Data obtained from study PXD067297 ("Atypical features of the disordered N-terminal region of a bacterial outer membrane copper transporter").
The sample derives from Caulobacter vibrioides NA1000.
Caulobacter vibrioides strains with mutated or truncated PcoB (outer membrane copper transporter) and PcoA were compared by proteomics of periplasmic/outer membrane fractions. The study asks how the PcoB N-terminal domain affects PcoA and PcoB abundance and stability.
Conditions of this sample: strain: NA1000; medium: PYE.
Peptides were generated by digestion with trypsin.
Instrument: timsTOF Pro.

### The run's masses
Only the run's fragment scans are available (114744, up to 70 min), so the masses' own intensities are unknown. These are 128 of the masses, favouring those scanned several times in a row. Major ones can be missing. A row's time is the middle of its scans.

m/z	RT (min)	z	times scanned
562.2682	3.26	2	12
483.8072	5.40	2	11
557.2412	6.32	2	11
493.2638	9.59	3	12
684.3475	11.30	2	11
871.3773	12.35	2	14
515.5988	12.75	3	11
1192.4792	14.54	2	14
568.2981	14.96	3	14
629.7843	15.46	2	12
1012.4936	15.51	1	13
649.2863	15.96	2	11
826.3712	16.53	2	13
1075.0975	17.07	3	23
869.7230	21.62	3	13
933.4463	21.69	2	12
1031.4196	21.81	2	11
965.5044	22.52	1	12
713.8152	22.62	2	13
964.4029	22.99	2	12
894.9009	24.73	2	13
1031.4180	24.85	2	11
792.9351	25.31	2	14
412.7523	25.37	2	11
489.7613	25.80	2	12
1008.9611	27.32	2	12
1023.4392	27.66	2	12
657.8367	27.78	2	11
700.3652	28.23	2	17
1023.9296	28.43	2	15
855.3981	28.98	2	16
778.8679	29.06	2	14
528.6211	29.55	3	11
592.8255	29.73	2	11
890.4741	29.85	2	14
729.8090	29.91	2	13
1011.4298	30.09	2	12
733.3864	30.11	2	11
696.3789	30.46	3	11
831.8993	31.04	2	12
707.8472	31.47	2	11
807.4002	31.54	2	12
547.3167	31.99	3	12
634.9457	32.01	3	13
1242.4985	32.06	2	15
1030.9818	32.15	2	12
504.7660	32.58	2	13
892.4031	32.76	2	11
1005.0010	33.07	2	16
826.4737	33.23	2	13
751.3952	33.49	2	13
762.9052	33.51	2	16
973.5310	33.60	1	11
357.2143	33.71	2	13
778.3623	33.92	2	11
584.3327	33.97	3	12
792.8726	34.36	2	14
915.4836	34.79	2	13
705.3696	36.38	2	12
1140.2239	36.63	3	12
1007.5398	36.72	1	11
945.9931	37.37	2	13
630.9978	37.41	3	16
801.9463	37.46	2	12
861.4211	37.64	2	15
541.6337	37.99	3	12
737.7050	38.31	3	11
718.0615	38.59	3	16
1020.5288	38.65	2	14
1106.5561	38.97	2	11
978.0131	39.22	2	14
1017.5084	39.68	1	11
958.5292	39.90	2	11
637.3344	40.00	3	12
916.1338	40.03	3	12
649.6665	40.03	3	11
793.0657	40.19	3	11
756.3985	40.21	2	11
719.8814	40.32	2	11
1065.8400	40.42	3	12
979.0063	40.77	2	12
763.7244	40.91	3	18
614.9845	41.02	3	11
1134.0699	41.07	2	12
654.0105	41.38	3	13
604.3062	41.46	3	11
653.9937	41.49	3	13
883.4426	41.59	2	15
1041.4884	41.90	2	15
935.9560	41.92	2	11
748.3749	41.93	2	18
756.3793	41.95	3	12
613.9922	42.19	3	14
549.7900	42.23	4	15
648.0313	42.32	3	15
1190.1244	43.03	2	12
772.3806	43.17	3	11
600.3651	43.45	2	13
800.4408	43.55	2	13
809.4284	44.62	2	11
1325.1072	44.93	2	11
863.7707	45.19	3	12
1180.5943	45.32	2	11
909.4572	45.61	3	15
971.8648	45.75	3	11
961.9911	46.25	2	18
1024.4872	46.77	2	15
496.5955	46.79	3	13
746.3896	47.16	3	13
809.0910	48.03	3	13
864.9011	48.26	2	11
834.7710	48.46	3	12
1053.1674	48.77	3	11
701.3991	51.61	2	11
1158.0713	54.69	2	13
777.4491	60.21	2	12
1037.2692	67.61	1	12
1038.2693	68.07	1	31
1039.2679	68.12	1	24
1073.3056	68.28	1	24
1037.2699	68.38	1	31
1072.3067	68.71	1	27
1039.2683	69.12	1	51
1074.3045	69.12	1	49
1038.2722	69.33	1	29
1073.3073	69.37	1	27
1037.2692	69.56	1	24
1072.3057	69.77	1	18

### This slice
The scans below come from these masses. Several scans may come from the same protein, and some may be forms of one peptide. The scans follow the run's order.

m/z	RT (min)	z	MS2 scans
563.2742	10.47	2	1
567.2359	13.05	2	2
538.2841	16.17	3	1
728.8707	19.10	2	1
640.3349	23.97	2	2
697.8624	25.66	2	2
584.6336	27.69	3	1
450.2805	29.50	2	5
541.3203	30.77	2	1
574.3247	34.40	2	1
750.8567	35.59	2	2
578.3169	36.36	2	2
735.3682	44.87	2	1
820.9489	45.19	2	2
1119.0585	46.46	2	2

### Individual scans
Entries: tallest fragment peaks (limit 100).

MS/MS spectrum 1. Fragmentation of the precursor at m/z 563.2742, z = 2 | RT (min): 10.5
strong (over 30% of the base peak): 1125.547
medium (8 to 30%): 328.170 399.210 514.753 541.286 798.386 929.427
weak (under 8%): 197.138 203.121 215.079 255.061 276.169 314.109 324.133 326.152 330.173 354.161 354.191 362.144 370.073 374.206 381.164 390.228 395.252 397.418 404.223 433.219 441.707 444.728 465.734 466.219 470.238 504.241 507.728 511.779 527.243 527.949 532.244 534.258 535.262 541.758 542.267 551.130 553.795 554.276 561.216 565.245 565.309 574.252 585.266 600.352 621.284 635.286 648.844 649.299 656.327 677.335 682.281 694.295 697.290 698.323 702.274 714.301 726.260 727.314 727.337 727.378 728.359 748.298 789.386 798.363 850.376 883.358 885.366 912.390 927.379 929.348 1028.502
ID: PVMAADHGATR
Estimated probability: 0.99
Marked peaks:
276.169  y2
324.133  int(ADH)
328.170  b3
330.173  y3-NH3
399.210  b4
404.223  y4
470.238  b5
514.753  y10²⁺
541.286  y5
554.276  p-H2O²⁺
585.266  b6
727.337  y7
798.386  y8
850.376  b9
912.390  y9-NH3
929.427  y9
1028.502  y10
1125.547  p

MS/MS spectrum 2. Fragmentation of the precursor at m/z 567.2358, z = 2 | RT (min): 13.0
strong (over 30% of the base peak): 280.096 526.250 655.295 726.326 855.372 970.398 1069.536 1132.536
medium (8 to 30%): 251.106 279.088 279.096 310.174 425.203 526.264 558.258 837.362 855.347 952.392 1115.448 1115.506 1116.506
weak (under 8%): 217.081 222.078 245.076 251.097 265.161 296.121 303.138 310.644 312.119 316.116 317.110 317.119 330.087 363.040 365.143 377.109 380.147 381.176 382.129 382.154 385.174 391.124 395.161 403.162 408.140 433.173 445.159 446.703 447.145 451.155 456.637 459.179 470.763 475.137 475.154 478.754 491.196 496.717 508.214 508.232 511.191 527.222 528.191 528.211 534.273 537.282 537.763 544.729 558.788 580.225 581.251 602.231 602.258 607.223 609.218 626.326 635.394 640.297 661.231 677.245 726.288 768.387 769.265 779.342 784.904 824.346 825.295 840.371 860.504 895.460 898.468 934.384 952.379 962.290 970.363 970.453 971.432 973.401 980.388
ID: YDEAETDYK
Estimated probability: 0.99
Marked peaks:
217.081  int(TD)
245.076  int(DE)
251.106  a2
279.096  b2
310.174  y2
316.116  int(DEA)
380.147  a3
408.140  b3
425.203  y3
445.159  int(DEAE)
526.250  y4
655.295  y5
726.326  y6
837.362  y7-H2O
855.372  y7
952.392  y8-H2O
970.398  y8

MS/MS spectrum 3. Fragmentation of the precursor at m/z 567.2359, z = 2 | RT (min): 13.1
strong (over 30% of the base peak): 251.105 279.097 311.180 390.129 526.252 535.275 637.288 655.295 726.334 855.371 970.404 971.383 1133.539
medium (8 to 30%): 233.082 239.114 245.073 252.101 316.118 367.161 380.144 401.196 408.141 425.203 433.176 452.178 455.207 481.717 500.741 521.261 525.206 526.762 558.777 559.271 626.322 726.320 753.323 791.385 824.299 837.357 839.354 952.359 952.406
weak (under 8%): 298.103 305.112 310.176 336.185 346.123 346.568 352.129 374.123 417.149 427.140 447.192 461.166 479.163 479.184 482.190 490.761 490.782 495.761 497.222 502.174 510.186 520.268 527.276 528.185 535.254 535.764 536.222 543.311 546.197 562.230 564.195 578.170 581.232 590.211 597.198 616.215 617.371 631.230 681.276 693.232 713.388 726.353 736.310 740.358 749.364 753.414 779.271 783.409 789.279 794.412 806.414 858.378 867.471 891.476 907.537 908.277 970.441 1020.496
Same precursor as scan 2 and at about the same time. The peaks in common include scan 2's b3, y2, y3, y4, y5, y6, y7 and y8.
ID: YDEAETDYK
Estimated probability: 0.99
Marked peaks:
251.105  a2
279.097  b2
298.103  int(DEA-H2O)
310.176  y2
316.118  int(DEA)
346.123  int(ETD)
380.144  a3
390.129  b3-H2O
408.141  b3
425.203  y3
461.166  b4-H2O
479.184  b4
526.252  y4
590.211  b5-H2O
637.288  y5-H2O
655.295  y5
726.334  y6
824.299  b7
837.357  y7-H2O
855.371  y7
952.406  y8-H2O
970.404  y8

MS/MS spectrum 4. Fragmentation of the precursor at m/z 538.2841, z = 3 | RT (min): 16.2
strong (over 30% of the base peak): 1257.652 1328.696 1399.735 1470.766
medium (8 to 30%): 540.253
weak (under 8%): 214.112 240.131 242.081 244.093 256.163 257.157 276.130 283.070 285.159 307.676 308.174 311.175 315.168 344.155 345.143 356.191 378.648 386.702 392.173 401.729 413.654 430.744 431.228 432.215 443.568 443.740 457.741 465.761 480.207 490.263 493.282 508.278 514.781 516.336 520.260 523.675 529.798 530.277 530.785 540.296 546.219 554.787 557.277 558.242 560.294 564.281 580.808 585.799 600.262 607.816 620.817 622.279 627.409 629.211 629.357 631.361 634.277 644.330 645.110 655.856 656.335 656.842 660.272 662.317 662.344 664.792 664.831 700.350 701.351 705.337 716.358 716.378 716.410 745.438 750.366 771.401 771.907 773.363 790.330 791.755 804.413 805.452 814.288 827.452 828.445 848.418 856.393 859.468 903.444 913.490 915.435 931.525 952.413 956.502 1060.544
ID: AAAAAPTEAGGTEAIRR
Estimated probability: 0.99
Marked peaks:
285.159  b4
345.143  int(GGTE)
356.191  b5
401.729  y7²⁺
465.761  y9²⁺
530.277  y10²⁺
580.808  y11²⁺
620.817  y12-NH3²⁺
655.856  y13-H2O²⁺
656.335  y13-NH3²⁺
656.842  y13-NH3²⁺ iso1
745.438  y6
771.401  y16²⁺
771.907  y16²⁺ iso1
859.468  y8
913.490  y9-NH3
1257.652  y12
1328.696  y13
1399.735  y14
1470.766  y15

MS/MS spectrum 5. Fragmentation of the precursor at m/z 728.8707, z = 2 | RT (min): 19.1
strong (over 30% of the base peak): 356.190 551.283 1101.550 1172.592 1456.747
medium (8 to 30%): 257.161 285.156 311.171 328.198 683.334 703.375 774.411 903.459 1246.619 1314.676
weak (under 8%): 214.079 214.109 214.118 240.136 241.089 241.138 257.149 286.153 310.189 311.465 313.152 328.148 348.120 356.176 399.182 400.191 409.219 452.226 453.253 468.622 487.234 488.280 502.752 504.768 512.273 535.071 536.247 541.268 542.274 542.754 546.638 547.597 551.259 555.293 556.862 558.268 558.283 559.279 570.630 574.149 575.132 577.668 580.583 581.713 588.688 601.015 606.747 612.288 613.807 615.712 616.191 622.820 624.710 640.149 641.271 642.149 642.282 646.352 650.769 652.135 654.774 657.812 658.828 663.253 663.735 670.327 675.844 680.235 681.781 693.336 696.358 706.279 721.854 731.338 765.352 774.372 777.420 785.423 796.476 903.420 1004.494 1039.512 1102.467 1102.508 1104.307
Relative to scan 4, the neutral mass is about 156.10 Da lighter. Shared peaks include scan 4's b4 and b5. Shifted by that mass, divided by the ion's charge: that scan's y8 to 703.375 (y7 here), y10²⁺ to 452.226 (y9²⁺ here), y11²⁺ to 502.752 (y10²⁺ here), y12 to 1101.550 (y11 here), y13 to 1172.592 (y12 here).
ID: AAAAAPTEAGGTEAIR
Estimated probability: 0.99
Marked peaks:
214.118  b3
240.136  int(AAP)
257.161  a4
285.156  b4
311.171  int(AAAP)
328.148  int(PTE)
328.198  a5
356.190  b5
452.226  y9²⁺
453.253  b6
488.280  y4
502.752  y10²⁺
542.274  y11-H2O²⁺
551.283  y11²⁺
613.807  y13-NH3²⁺
646.352  y6
683.334  b8
703.375  y7
774.411  y8
903.459  y9
1004.494  y10
1101.550  y11
1172.592  y12
1314.676  y14
1456.747  p

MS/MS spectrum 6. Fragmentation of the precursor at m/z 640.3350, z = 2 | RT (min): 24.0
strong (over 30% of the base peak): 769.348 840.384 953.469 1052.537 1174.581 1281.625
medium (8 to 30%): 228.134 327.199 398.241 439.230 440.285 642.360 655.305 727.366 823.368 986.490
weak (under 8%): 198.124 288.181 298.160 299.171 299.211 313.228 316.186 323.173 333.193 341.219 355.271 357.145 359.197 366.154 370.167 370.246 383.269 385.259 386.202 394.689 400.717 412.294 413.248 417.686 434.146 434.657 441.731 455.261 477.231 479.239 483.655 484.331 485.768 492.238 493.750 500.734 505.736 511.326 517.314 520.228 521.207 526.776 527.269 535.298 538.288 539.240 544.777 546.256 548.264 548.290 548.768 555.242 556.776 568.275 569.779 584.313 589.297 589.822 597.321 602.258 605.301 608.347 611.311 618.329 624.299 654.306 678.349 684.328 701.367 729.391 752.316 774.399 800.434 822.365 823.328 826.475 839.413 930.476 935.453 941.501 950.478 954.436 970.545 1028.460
ID: GAVVIANSEYTR
Estimated probability: 0.99
Marked peaks:
228.134  b3
299.171  int(IAN)
327.199  b4
386.202  int(IANS)
398.241  int(VIAN)
412.294  a5
439.230  y3
440.285  b5
511.326  b6
526.776  y9²⁺
568.275  y4
655.305  y5
752.316  y6-NH3
769.348  y6
840.384  y7
935.453  y8-H2O
953.469  y8
986.490  b10-H2O
1052.537  y9

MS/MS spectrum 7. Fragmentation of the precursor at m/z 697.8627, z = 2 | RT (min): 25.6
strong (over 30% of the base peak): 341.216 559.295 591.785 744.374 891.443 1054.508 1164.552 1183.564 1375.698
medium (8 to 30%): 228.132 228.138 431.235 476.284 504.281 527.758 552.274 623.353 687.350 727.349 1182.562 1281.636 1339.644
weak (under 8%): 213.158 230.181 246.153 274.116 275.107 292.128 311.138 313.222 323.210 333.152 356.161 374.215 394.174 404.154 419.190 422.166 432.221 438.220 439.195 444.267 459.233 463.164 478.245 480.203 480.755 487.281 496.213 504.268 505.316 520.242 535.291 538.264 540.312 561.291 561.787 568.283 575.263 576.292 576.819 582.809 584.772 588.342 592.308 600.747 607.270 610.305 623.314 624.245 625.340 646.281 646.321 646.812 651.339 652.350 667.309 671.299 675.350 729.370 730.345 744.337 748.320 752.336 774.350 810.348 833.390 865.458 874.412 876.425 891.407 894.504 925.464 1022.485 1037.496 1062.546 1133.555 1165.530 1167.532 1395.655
ID: LVQYFGQQGQAR
Estimated probability: 0.99
Marked peaks:
213.158  b2
228.132  int(VQ)
246.153  y2
292.128  int(QY)
311.138  int(YF)
313.222  a3
323.210  b3-H2O
333.152  int(FGQ)
341.216  b3
374.215  y3
431.235  y4
439.195  int(QYF)
476.284  a4
504.281  b4
527.758  y9²⁺
538.264  int(VQYF)
559.295  y5
591.785  y10²⁺
623.353  a5
651.339  b5
687.350  y6
727.349  y7-NH3
744.374  y7
874.412  y8-NH3
891.443  y8
1037.496  y9-NH3
1054.508  y9
1165.530  y10-NH3
1182.562  y10
1281.636  y11

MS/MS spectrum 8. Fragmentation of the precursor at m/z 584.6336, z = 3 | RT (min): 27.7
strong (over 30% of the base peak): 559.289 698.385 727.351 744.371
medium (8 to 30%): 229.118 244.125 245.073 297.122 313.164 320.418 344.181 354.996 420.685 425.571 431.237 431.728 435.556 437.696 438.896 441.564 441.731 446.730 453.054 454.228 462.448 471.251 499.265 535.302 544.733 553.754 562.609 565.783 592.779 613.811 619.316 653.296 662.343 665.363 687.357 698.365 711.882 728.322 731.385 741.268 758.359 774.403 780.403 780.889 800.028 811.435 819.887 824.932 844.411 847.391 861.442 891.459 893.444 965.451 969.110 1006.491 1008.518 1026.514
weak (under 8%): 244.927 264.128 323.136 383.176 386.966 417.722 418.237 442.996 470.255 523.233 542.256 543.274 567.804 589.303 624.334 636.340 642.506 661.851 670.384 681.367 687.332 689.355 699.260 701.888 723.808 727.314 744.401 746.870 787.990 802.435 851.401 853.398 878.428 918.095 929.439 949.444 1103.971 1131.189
Compared with scan 7, the neutral mass is about 357.17 Da heavier. Shared peaks include that scan's y4, y5, y6, y7 and y8. Shifted by that mass: scan 7's b3 to 698.385 (b6 here), b4 to 861.442 (b7 here), b5 to 1008.518 (b8 here).
ID: NDKLVQYFGQQGQAR
Estimated probability: 0.99
Marked peaks:
344.181  y6²⁺
431.237  y4
454.228  b4-NH3
471.251  b4
559.289  y5
670.384  a6
681.367  b6-NH3
687.357  y6
689.355  y12-NH3²⁺
698.385  b6
727.351  y7-NH3
744.371  y7
780.889  b14-NH3²⁺
844.411  b7-NH3
861.442  b7
891.459  y8
1008.518  b8

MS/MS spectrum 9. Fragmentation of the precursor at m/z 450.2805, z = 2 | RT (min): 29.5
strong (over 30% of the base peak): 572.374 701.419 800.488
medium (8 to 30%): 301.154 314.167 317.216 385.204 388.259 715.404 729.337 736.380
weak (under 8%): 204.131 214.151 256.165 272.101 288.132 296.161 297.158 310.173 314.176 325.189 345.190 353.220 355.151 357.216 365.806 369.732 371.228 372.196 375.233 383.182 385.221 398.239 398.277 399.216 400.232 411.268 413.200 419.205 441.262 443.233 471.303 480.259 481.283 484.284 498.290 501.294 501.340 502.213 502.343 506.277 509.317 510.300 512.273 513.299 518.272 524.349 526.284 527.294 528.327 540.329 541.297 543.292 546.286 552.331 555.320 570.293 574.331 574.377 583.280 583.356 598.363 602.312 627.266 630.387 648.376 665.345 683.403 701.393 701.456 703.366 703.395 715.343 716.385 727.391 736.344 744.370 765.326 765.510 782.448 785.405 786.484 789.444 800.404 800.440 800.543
ID: VVEALALGK
Estimated probability: 0.99
Marked peaks:
204.131  y2
256.165  int(ALA)
310.173  b3-H2O
317.216  y3
371.228  y4-NH3
388.259  y4
399.216  b4
501.340  y5
572.374  y6
583.356  b6
683.403  y7-H2O
701.419  y7
800.488  y8

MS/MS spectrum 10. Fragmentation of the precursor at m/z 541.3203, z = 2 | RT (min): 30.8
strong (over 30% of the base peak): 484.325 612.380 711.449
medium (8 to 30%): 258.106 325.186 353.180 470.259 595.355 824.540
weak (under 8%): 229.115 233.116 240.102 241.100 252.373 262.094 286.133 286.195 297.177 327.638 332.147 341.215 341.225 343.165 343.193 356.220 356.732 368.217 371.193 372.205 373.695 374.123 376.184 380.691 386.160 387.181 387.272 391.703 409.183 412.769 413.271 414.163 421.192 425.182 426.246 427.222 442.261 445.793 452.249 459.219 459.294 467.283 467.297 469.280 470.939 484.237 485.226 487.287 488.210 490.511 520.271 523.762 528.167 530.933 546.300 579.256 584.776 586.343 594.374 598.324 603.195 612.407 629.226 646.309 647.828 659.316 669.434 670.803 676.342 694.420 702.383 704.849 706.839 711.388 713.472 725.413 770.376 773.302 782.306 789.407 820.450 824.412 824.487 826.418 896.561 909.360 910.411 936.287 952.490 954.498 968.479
ID: EGAIVQPVLR
Estimated probability: 0.99
Marked peaks:
240.102  b3-H2O
258.106  b3
325.186  int(VQP)
353.180  b4-H2O
371.193  b4
387.272  y3
412.769  y7²⁺
452.249  b5-H2O
467.297  y4-NH3
470.259  b5
484.325  y4
595.355  y5-NH3
598.324  b6
612.380  y5
694.420  y6-NH3
711.449  y6
824.540  y7

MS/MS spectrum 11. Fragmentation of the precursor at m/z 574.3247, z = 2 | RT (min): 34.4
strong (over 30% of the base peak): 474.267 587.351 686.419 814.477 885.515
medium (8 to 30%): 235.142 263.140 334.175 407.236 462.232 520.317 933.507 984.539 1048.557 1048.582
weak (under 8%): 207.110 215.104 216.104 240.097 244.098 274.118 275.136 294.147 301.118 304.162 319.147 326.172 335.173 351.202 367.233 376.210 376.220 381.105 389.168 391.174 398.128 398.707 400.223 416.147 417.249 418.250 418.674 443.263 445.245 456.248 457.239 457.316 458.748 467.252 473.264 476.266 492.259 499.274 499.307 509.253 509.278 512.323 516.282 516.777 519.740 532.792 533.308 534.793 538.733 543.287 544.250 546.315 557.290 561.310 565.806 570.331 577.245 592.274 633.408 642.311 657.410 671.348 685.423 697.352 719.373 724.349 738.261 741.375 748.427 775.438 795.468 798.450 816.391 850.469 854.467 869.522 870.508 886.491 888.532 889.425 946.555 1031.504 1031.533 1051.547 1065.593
ID: VYAQVLGLER
Estimated probability: 0.99
Marked peaks:
235.142  a2
263.140  b2
304.162  y2
334.175  b3
400.223  y3-NH3
417.249  y3
443.263  y8²⁺
456.248  y4-H2O
457.239  y4-NH3
462.232  b4
474.267  y4
516.282  y9-NH3²⁺
533.308  a5
543.287  b5-H2O
561.310  b5
565.806  p-NH3²⁺
570.331  y5-NH3
587.351  y5
686.419  y6
814.477  y7
885.515  y8
1031.533  y9-NH3
1048.582  y9
Further peaks fit a co-eluting peptide: VDGQDLLIM[Oxidation]K (2+, m/z 574.30): b2 215.104, y2 294.147, y4 520.317, b7 741.375, y6 748.427, b8 854.467, y8 933.507

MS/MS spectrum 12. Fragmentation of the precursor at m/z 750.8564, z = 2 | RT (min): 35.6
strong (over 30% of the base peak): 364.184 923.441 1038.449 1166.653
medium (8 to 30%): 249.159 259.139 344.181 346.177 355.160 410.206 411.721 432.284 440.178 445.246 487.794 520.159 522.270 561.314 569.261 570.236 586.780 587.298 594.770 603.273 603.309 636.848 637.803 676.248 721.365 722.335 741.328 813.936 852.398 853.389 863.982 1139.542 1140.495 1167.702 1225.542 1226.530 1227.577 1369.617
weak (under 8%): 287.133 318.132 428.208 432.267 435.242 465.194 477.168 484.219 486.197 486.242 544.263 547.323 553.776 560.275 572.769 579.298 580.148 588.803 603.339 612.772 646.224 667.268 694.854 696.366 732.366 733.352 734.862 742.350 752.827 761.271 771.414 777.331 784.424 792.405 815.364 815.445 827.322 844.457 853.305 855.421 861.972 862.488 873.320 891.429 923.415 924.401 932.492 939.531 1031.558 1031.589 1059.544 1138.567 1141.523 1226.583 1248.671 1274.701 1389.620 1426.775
ID: LYSVDAMC[Carbamidomethyl]EATLK
Estimated probability: 0.99
Marked peaks:
249.159  a2
259.139  b2-H2O
346.177  b3-H2O
364.184  b3
432.284  y4
445.246  b4-H2O
465.194  int(YSVD)
560.275  b5-H2O
561.314  y5
569.261  y10²⁺
612.772  y11²⁺
721.365  y6
742.350  p-NH3²⁺
852.398  y7
923.441  y8
1038.449  y9
1369.617  y12-H2O

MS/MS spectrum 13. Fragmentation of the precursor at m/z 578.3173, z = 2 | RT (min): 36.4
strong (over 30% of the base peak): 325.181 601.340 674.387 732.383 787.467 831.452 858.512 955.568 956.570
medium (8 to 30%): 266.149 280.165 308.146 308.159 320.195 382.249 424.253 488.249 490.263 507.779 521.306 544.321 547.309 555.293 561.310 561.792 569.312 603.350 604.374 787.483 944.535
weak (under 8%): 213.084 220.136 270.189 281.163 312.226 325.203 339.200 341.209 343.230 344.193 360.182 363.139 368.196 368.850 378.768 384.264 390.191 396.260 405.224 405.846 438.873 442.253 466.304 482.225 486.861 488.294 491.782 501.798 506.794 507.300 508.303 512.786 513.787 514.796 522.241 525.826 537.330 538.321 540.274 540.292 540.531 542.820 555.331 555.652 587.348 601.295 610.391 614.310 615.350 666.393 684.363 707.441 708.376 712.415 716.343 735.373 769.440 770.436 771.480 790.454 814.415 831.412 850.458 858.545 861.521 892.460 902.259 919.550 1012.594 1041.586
ID: NPLVMLGNAAR
Estimated probability: 0.99
Marked peaks:
308.159  b3-NH3
325.181  b3
396.260  a4
424.253  b4
488.249  y5
512.786  y10-NH3²⁺
521.306  y10²⁺
555.293  b5
569.312  p-H2O²⁺
601.340  y6
708.376  b7-NH3
732.383  y7
814.415  y8-NH3
831.452  y8
892.460  b9-H2O
944.535  y9
1041.586  y10

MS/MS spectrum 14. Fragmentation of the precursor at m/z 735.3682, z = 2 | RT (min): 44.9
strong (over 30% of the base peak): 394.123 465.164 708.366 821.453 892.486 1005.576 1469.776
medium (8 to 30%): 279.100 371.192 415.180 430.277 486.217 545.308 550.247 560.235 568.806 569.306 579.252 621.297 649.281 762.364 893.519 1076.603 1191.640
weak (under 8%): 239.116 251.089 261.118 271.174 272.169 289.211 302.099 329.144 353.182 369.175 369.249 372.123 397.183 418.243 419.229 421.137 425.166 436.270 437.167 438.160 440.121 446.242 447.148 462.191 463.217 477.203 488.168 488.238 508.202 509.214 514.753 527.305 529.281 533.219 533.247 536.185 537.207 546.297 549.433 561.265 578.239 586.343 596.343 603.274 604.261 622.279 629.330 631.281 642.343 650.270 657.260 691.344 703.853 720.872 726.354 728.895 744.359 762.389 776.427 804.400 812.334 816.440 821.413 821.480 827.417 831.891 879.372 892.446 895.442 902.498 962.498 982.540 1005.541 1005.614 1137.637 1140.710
ID: YDDALALYDAALR
Estimated probability: 0.99
Marked peaks:
271.174  y2-NH3
279.100  b2
302.099  int(DDA)
369.249  int(ALAL)
371.192  int(DALA)
394.123  b3
415.180  int(DDAL)
430.277  y4
437.167  a4
447.148  b4-H2O
463.217  int(ALYD)
465.164  b4
545.308  y5
550.247  a5
560.235  b5-H2O
578.239  b5
631.281  b6-H2O
649.281  b6
691.344  y6-NH3
708.366  y6
726.354  p-H2O²⁺
744.359  b7-H2O
762.364  b7
821.453  y7
892.486  y8
1005.576  y9
1076.603  y10
1191.640  y11

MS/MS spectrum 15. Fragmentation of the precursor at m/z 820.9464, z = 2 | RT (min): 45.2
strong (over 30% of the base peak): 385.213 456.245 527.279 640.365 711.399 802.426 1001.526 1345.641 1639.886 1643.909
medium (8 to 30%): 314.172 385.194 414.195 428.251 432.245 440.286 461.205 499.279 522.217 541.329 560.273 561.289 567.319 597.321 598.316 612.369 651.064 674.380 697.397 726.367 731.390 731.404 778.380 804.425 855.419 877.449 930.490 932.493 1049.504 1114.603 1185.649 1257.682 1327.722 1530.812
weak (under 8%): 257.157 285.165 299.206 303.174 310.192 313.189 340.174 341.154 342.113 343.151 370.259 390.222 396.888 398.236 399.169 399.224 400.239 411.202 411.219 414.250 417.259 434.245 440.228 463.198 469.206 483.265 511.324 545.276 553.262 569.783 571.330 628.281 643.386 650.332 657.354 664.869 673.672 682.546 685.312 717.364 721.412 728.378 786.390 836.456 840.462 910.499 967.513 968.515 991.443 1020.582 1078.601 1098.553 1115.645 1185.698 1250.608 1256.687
ID: AELAAAIAQAGLEDAVK
Estimated probability: 0.99
Marked peaks:
299.206  y3-H2O
313.189  int(IAQ)
314.172  b3
385.213  b4
428.251  a5
432.245  y4
456.245  b5
527.279  b6
561.289  y5
612.369  a7
640.365  b7
657.354  y6-NH3
674.380  y6
711.399  b8
731.390  y7
802.426  y8
910.499  b10
930.490  y9
967.513  b11
1001.526  y10
1114.603  y11
1185.649  y12
1256.687  y13
1257.682  y13 iso1
1327.722  y14

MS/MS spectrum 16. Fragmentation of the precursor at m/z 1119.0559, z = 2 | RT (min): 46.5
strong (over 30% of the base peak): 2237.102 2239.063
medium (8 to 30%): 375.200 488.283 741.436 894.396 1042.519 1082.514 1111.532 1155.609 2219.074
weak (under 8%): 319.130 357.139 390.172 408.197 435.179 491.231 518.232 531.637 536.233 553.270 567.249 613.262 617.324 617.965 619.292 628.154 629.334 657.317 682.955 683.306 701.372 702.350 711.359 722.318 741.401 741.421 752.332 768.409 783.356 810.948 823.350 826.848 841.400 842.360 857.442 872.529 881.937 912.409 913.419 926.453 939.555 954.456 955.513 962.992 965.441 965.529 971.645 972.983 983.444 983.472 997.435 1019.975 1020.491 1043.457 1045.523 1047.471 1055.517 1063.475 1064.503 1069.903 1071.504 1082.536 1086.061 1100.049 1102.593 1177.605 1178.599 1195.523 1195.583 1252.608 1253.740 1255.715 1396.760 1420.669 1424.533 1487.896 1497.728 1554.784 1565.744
ID: EAATYFGTAAVLGEDPGVIAER
Estimated probability: 0.99
Marked peaks:
375.200  y3
488.283  y4
518.232  b5-H2O
536.233  b5
683.306  b6
722.318  b7-H2O
741.421  y7
823.350  b8-H2O
894.396  b9-H2O
912.409  b9
913.419  b9 iso1
965.441  b10-H2O
983.444  b10
1042.519  y10
1045.523  y21-H2O²⁺
1064.503  b11-H2O
1082.514  b11
1155.609  y11
1177.605  b12-H2O
1195.583  b12
1252.608  b13
1396.760  y14
1554.784  y16
2237.102  p

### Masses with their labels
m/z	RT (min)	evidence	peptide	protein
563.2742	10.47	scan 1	PVMAADHGATR	Glycosyltransferase (A0A0H3C8N1)
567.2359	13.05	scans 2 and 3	YDEAETDYK	Tetratricopeptide repeat family protein (A0A0H3C996)
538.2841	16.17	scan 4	AAAAAPTEAGGTEAIRR	Tetratricopeptide repeat family protein (A0A0H3C996)
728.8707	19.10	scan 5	AAAAAPTEAGGTEAIR	Tetratricopeptide repeat family protein (A0A0H3C996)
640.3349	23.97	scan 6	GAVVIANSEYTR	Glycosyltransferase (A0A0H3C8N1)
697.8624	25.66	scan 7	LVQYFGQQGQAR	Tetratricopeptide repeat family protein (A0A0H3C996)
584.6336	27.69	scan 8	NDKLVQYFGQQGQAR	Tetratricopeptide repeat family protein (A0A0H3C996)
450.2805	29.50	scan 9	VVEALALGK	Tetratricopeptide repeat family protein (A0A0H3C996)
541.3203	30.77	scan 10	EGAIVQPVLR	Tetratricopeptide repeat family protein (A0A0H3C996)
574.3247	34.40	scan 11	VYAQVLGLER	Glycosyltransferase (A0A0H3C8N1)
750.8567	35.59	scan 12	LYSVDAMC[Carbamidomethyl]EATLK	Glycosyltransferase (A0A0H3C8N1)
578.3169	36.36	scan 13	NPLVMLGNAAR	Glycosyltransferase (A0A0H3C8N1)
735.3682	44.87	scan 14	YDDALALYDAALR	Tetratricopeptide repeat family protein (A0A0H3C996)
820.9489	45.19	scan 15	AELAAAIAQAGLEDAVK	Glycosyltransferase (A0A0H3C8N1)
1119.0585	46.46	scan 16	EAATYFGTAAVLGEDPGVIAER	Tetratricopeptide repeat family protein (A0A0H3C996)

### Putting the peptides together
- Scans 1, 6, 11, 12, 13 and 15: 6 peptides of Glycosyltransferase (CCNA_01104, A0A0H3C8N1). These scans cover residues 69-79, 139-150, 250-266, 307-317 and 366-388 of its 390 residues.
- Scans 2, 3, 4, 5, 7, 8, 9, 10, 14 and 16: 9 peptides of Tetratricopeptide repeat family protein (CCNA_01396, A0A0H3C996). These scans cover residues 62-83, 97-113, 120-128, 164-188, 196-204 and 230-242 of its 576 residues.